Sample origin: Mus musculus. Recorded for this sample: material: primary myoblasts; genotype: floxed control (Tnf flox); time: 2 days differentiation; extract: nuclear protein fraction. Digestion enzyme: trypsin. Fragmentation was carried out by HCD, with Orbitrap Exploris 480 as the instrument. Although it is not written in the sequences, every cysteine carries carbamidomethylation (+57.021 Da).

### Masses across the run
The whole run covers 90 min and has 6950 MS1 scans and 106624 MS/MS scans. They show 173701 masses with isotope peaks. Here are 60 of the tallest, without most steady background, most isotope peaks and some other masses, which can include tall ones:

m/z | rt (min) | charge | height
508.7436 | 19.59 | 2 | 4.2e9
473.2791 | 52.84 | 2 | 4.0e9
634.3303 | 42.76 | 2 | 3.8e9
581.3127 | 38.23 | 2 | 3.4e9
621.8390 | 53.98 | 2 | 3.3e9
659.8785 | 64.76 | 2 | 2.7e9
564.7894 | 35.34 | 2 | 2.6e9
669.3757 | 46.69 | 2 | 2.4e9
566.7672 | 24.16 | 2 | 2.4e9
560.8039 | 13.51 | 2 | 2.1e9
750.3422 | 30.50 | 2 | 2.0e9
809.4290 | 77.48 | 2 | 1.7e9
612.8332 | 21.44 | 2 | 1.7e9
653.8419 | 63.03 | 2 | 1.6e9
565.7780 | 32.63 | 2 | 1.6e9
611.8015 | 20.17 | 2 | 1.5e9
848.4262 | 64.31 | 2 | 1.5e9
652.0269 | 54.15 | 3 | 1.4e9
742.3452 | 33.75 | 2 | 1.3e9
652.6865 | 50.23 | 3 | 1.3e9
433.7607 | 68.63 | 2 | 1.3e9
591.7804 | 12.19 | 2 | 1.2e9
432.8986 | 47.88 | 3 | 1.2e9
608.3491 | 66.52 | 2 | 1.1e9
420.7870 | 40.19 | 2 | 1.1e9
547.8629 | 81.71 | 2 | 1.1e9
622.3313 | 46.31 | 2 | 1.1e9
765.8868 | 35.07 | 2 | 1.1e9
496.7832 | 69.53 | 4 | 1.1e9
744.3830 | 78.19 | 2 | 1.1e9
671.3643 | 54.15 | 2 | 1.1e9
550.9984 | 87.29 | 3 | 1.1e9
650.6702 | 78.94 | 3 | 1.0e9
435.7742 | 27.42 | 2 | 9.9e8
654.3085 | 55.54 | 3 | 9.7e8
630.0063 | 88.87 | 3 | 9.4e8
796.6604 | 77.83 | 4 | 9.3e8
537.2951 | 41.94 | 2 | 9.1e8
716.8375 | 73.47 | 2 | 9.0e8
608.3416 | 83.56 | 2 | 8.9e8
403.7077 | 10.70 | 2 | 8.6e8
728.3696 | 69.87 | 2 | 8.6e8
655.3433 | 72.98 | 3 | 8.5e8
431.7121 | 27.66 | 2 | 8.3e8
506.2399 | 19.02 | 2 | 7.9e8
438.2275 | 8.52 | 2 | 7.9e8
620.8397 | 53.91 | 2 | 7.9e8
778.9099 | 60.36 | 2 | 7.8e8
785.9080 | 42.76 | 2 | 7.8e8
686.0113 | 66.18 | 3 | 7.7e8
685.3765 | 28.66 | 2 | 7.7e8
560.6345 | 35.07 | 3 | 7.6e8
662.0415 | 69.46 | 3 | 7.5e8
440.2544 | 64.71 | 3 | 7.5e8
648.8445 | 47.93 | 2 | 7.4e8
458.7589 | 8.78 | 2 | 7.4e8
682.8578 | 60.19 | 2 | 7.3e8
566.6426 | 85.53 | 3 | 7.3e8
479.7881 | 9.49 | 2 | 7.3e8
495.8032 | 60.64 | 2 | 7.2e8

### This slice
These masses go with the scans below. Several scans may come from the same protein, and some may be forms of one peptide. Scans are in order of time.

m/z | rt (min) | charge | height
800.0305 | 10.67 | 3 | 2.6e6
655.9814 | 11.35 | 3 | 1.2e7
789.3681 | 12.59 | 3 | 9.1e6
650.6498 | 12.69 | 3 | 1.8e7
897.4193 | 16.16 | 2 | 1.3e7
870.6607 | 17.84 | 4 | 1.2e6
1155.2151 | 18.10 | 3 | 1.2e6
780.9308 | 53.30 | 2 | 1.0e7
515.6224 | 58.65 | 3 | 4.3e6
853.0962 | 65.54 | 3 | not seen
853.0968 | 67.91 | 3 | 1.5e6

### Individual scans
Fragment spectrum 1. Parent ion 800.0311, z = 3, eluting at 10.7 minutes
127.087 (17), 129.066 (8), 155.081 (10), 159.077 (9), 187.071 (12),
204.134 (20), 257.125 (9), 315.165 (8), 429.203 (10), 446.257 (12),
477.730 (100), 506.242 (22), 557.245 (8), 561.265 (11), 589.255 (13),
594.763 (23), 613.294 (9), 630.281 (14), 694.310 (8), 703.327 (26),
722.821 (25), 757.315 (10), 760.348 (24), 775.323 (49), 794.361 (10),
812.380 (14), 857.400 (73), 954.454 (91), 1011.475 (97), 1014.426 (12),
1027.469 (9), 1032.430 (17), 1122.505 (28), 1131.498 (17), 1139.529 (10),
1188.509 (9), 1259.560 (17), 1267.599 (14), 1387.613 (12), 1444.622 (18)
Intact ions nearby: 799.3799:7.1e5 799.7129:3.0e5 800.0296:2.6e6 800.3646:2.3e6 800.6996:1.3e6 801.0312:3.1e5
Peptide call: unidentified

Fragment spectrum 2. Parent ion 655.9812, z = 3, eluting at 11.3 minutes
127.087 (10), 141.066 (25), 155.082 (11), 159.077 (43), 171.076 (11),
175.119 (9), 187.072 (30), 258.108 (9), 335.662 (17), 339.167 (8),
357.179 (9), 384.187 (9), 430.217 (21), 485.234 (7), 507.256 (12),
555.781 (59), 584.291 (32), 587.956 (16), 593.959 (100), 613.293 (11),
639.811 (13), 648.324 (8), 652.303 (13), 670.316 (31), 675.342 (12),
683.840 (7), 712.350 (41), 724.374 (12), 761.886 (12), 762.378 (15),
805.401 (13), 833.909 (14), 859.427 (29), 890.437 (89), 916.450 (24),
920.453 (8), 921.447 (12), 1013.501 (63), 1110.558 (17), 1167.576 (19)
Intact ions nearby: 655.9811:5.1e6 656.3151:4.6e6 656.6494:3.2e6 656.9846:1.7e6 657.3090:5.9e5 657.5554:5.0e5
Peptide call: GEP[+15.9949]GSVGAQGPPGPSGEEGKR, probability 0.90
Fragment matches: int. GP-28 127.087, int. GP 155.082, a2 159.077, int. P[+15.9949]G 171.076, y1 175.119, b2 187.072, int. P[+15.9949]GS 258.108, int. PGPS 339.167, int. P[+15.9949]GSV 357.179, y8(2+) 430.217, int. P[+15.9949]GSVGA 485.234, y10(2+) 507.256, y11(2+) 555.781, y12(2+) 584.291, y19(3+) 593.959, y13-17(2+) 639.811, y13(2+) 648.324, y6 675.342, y14(2+) 683.840, y15(2+) 712.350, y16(2+) 761.886, y7 762.378, y17(2+) 805.401, y18(2+) 833.909, y8 859.427, y19(2+) 890.437, y9 916.450, y10 1013.501, y11 1110.558, y12 1167.576

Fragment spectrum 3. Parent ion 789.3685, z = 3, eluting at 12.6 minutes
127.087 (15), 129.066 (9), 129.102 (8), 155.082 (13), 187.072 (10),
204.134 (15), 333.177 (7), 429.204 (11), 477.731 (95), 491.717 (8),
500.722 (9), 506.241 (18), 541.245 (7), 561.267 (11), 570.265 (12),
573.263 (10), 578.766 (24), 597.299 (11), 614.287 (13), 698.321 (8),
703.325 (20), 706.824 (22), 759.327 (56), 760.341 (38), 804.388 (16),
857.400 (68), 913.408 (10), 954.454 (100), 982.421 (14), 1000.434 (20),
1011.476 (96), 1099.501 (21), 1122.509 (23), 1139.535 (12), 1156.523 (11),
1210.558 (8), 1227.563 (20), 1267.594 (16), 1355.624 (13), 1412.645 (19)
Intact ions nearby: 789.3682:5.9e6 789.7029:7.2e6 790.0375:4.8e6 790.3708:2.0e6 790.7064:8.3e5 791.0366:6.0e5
Peptide call: GESGNKGEPGSVGAQGPPGPSGEEGK, probability 0.99
Fragment matches: int. PG-28 127.087, int. GA 129.066, y1-18 129.102, int. PG 155.082, b2 187.072, y2 204.134, y3 333.177, y9(2+) 429.204, y10(2+) 477.731, b11-18(2+) 491.717, b11(2+) 500.722, y11(2+) 506.241, b12-18(2+) 541.245, y12-18(2+) 561.267, y12(2+) 570.265, b6 573.263, b13(2+) 578.766, b14(2+) 614.287, y7 703.325, b16(2+) 706.824, b8 759.327, y8 760.341, y18(2+) 804.388, y9 857.400, b10 913.408, y10 954.454, b11-18 982.421, b11 1000.434, y11 1011.476, b12 1099.501, y12-17 1122.509, y12 1139.535, b13 1156.523, b14 1227.563, y14 1267.594, b15 1355.624, b16 1412.645

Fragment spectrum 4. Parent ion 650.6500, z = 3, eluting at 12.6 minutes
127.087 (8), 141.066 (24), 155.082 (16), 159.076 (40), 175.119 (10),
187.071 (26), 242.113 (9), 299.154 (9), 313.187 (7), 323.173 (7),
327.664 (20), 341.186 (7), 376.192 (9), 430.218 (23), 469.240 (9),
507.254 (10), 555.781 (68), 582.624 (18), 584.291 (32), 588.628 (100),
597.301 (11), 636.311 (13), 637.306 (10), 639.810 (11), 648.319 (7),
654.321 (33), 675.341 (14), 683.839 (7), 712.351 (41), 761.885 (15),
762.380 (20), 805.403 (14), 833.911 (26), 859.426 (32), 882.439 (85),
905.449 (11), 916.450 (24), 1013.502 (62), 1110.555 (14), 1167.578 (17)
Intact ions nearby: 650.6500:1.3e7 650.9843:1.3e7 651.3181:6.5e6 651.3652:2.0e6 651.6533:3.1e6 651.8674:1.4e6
Relative to scan 2, the neutral mass is about 15.99 Da lighter. Shared peaks include that scan's y12, y12(2+), y13(2+), y14(2+), y15(2+), y16(2+), y17(2+) and y18(2+). Shifted by that mass, divided by the ion's charge: scan 2's y19(2+) to 882.439, y19(3+) to 588.628.
Peptide call: GEPGSVGAQGPPGPSGEEGKR, probability 0.99
Fragment matches: int. PG-28 127.087, int. PG 155.082, a2 159.076, y1 175.119, b2 187.071, int. PGS 242.113, y8(2+) 430.218, int. PGSVGA 469.240, y10(2+) 507.254, y11(2+) 555.781, y12(2+) 584.291, y19(3+) 588.628, y13-17(2+) 639.810, y13(2+) 648.319, y6 675.341, y14(2+) 683.839, y15(2+) 712.351, y16(2+) 761.885, y7 762.380, y17(2+) 805.403, y18(2+) 833.911, y8 859.426, y19(2+) 882.439, y9 916.450, y10 1013.502, y11 1110.555, y12 1167.578

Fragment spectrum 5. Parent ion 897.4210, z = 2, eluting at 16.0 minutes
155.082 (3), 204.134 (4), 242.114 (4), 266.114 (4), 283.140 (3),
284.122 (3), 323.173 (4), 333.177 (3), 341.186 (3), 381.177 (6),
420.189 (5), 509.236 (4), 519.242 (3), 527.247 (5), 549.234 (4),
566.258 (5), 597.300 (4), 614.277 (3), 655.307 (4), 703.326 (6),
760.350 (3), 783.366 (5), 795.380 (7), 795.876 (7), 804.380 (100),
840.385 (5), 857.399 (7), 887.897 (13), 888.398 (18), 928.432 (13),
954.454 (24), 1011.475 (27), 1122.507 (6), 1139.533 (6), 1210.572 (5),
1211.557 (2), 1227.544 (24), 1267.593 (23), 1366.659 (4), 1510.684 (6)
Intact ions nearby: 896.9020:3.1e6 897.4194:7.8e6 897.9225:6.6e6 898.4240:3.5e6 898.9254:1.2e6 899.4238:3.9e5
Compared with scan 4, the neutral mass is about 156.10 Da lighter. Shifted by that mass: scan 4's y6 to 519.242 (y5 here), y8 to 703.326 (y7 here), y9 to 760.350 (y8 here), y10 to 857.399 (y9 here), y11 to 954.454 (y10 here).
Peptide call: GEPGSVGAQGPPGPSGEEGK, probability 0.99
Fragment matches: int. PG 155.082, y2 204.134, int. PGS 242.114, b3-18 266.114, int. QGP 283.140, b3 284.122, y3 333.177, b6-18 509.236, y5 519.242, b6 527.247, b7-18 566.258, b8 655.307, y7 703.326, y8 760.350, b9 783.366, y18-18(2+) 795.380, y18-17(2+) 795.876, y18(2+) 804.380, b10 840.385, y9 857.399, y10 954.454, y11 1011.475, y12-17 1122.507, y12 1139.533, y13 1210.572, y14 1267.593, y15 1366.659

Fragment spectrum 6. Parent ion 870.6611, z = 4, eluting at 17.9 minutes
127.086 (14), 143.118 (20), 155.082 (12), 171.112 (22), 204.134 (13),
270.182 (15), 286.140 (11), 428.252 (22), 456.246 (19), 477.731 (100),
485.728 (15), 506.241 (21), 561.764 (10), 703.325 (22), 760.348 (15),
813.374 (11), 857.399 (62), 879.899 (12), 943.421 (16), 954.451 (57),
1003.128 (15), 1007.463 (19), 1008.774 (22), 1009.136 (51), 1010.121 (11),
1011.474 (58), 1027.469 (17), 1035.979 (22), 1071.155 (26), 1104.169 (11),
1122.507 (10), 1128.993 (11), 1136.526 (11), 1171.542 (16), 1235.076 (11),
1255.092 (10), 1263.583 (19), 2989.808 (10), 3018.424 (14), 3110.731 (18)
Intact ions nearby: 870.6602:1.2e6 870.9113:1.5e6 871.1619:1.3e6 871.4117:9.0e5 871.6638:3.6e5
Peptide call: none found

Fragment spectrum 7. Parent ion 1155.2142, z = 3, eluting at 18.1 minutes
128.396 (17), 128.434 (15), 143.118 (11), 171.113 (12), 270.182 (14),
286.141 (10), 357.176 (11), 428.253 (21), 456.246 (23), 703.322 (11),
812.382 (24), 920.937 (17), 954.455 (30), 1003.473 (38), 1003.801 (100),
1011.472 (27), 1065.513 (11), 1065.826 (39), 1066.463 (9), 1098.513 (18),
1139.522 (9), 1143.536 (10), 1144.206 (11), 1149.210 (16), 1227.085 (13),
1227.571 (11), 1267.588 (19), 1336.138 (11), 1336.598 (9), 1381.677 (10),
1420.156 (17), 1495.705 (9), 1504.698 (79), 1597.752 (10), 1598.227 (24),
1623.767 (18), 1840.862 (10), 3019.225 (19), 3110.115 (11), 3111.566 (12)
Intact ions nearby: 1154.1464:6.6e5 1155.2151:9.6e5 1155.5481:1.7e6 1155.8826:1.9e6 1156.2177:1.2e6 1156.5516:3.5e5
Peptide call: GLVGEP[+15.9949]GP[+15.9949]AGSKGESGNKGEP[+15.9949]GSVGAQGPPGPSGEEGK, probability 0.35
Fragment matches: a2 143.118, b2 171.113, b3 270.182, int. VGE 286.141, int. P[+15.9949]GSV 357.176, a5 428.253, b5 456.246, y7 703.322, y18(2+) 812.382, b20(2+) 920.937, b11 954.455, y11 1011.472, b12-17 1065.513, y24(2+) 1098.513, y12 1139.522, prec-18(3+) 1149.210, b27(2+) 1227.085, y14 1267.588, y33-18(2+) 1495.705, y33(2+) 1504.698, y35(2+) 1597.752, y18 1623.767, b20 1840.862

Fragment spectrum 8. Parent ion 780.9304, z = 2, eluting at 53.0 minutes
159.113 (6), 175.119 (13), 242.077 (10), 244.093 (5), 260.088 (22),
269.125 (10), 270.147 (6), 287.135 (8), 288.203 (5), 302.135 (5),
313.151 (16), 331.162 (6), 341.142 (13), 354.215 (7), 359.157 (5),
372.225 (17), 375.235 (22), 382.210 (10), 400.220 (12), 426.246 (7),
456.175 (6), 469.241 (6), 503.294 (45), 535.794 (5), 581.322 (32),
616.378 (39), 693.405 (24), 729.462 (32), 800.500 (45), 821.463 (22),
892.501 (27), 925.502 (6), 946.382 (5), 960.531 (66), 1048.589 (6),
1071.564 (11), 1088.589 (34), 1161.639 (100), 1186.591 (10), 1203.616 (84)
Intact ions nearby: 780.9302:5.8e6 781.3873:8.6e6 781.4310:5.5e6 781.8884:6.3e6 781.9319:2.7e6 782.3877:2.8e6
Peptide call: GATGLP[+15.9949]GVAGAPGLPGPR, probability 0.40
Fragment matches: y1 175.119, b4-18 269.125, int. P[+15.9949]GV 270.147, b4 287.135, a5 372.225, b5-18 382.210, b5 400.220, y4 426.246, int. P[+15.9949]GVAGA 469.241, y13(2+) 581.322, y7 693.405, y9 821.463, y10 892.501, y12 1048.589, y13 1161.639

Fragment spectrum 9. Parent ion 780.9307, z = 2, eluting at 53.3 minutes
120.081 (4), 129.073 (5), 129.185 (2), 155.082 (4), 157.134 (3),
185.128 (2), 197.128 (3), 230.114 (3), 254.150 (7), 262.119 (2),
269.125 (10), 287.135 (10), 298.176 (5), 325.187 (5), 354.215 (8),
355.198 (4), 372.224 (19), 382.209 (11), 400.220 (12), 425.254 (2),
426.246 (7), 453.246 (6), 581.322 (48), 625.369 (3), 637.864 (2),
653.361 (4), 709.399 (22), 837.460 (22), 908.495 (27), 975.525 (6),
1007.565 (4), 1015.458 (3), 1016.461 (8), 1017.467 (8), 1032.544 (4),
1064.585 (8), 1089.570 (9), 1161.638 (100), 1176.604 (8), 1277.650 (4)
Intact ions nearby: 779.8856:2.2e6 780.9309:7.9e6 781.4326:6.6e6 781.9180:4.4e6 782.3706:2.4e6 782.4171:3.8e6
Peptide call: GATGLPGVAGAP[+15.9949]GLPGPR, probability 0.70
Fragment matches: int. PG 155.082, b3 230.114, int. PGV 254.150, b4-18 269.125, b4 287.135, int. GLPG 325.187, int. AP[+15.9949]GL 355.198, a5 372.224, b5-18 382.209, b5 400.220, y4 426.246, int. PGVAGA 453.246, y13(2+) 581.322, a8 625.369, y14(2+) 637.864, b8 653.361, y7 709.399, y9 837.460, y10 908.495, y11 1007.565, y12 1064.585, y13 1161.638

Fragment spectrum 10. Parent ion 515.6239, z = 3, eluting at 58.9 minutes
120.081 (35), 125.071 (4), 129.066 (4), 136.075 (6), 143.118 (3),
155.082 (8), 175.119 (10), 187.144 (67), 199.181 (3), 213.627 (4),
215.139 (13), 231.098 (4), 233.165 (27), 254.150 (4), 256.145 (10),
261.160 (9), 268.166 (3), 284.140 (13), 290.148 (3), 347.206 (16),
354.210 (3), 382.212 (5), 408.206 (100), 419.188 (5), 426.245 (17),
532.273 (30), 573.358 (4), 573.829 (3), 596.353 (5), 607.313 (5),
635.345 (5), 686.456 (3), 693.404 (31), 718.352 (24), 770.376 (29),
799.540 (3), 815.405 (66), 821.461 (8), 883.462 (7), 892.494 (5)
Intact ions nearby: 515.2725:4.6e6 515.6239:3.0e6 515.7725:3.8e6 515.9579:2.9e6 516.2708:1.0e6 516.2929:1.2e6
Peptide call: GATGLPGVAGAPGLPGPR, probability 0.90
Fragment matches: b2 129.066, y1 175.119, y4(2+) 213.627, y7(2+) 347.206, b5-18 382.212, y4 426.245, y6 596.353, b8-18 635.345, y7 693.404, y9 821.461, y10 892.494
Probably mixed in: TIPWLEDR/2 at m/z 515.27, with b2 215.139, y2 290.148, y3 419.188, y4 532.273, y5 718.352, y6 815.405

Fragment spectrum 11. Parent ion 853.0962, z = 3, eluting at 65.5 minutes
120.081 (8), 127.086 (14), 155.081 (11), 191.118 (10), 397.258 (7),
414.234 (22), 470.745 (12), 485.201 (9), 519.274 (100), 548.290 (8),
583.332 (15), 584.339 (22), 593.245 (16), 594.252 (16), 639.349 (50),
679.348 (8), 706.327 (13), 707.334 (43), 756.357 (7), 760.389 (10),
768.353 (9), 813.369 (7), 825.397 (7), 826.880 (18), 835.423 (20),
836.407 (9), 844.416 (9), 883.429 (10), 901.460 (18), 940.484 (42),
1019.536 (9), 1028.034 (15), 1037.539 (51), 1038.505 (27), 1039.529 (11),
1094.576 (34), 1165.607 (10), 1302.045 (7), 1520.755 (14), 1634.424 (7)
Peptide call: GSDGSVGPVGPAGPIGSAGPPGFPGAP[+15.9949]GPK, probability 0.35
Fragment matches: immonium F 120.081, int. GP-28 127.086, int. GP 155.081, y4 414.234, y10(2+) 470.745, b6-18 485.201, y11(2+) 519.274, y7 639.349, b9 756.357, y17(2+) 760.389, b10 813.369, y21(2+) 901.460, y10 940.484, y24-17(2+) 1019.536, y24(2+) 1028.034, y11 1037.539, b13 1038.505, y12 1094.576, y13 1165.607, b19 1520.755

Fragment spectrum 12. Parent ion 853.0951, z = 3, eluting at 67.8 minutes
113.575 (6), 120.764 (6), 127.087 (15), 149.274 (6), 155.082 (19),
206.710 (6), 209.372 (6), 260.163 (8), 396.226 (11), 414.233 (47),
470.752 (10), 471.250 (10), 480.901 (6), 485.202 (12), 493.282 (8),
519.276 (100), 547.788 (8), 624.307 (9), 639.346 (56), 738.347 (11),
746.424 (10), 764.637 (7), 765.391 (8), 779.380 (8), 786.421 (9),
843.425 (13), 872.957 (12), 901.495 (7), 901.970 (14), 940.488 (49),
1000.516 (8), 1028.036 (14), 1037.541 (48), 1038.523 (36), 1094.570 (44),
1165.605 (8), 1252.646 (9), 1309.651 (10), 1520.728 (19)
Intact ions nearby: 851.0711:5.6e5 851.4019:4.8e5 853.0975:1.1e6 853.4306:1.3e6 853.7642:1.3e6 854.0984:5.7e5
Peptide call: GSDGSVGPVGPAGPIGSAGPPGFPGAP[+15.9949]GPK, probability 0.30; GSDGSVGPVGPAGPIGSAGPPGFPGAPGP[+15.9949]K, probability 0.10
The doubt is over which residue is modified.
Fragment matches, assuming the first: int. GP-28 127.087, int. GP 155.082, y4-18 396.226, y4 414.233, y10(2+) 470.752, y10(2+) iso1 471.250, b6-18 485.202, y11(2+) 519.276, y12(2+) 547.788, y7 639.346, b9-18 738.347, y8 786.421, y9 843.425, y20(2+) 872.957, y10 940.488, y24(2+) 1028.036, y11 1037.541, y12 1094.570, y13 1165.605, y14 1252.646, y15 1309.651, b19 1520.728

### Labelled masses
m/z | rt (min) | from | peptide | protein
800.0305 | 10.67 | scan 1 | unassigned | -
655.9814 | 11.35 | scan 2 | GEP[+15.9949]GSVGAQGPPGPSGEEGKR | Col1a2
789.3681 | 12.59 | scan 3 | GESGNKGEPGSVGAQGPPGPSGEEGK | Col1a2
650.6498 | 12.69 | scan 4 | GEPGSVGAQGPPGPSGEEGKR | Col1a2
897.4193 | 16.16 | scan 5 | GEPGSVGAQGPPGPSGEEGK | Col1a2
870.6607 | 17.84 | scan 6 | unassigned | -
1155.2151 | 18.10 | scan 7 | GLVGEP[+15.9949]GP[+15.9949]AGSKGESGNKGEP[+15.9949]GSVGAQGPPGPSGEEGK (only a guess) | Col1a2, if the peptide is right
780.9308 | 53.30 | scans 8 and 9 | GATGLPGVAGAP[+15.9949]GLPGPR (uncertain) | Col1a2, if the peptide is right
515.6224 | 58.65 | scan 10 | GATGLPGVAGAPGLPGPR | Col1a2
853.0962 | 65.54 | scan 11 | GSDGSVGPVGPAGPIGSAGPPGFPGAP[+15.9949]GPK (only a guess) | Col1a2, if the peptide is right
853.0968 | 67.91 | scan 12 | GSDGSVGPVGPAGPIGSAGPPGFPGAP[+15.9949]GPK (only a guess) | Col1a2, if the peptide is right

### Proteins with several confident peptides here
- Scans 2, 3, 4, 5 and 10: 4 peptides of Collagen alpha-2(I) chain (Col1a2, Q01149). These scans cover residues 316-333 and 361-387 of its 1372 residues. Scans 7, 8, 9, 11 and 12 may belong here too.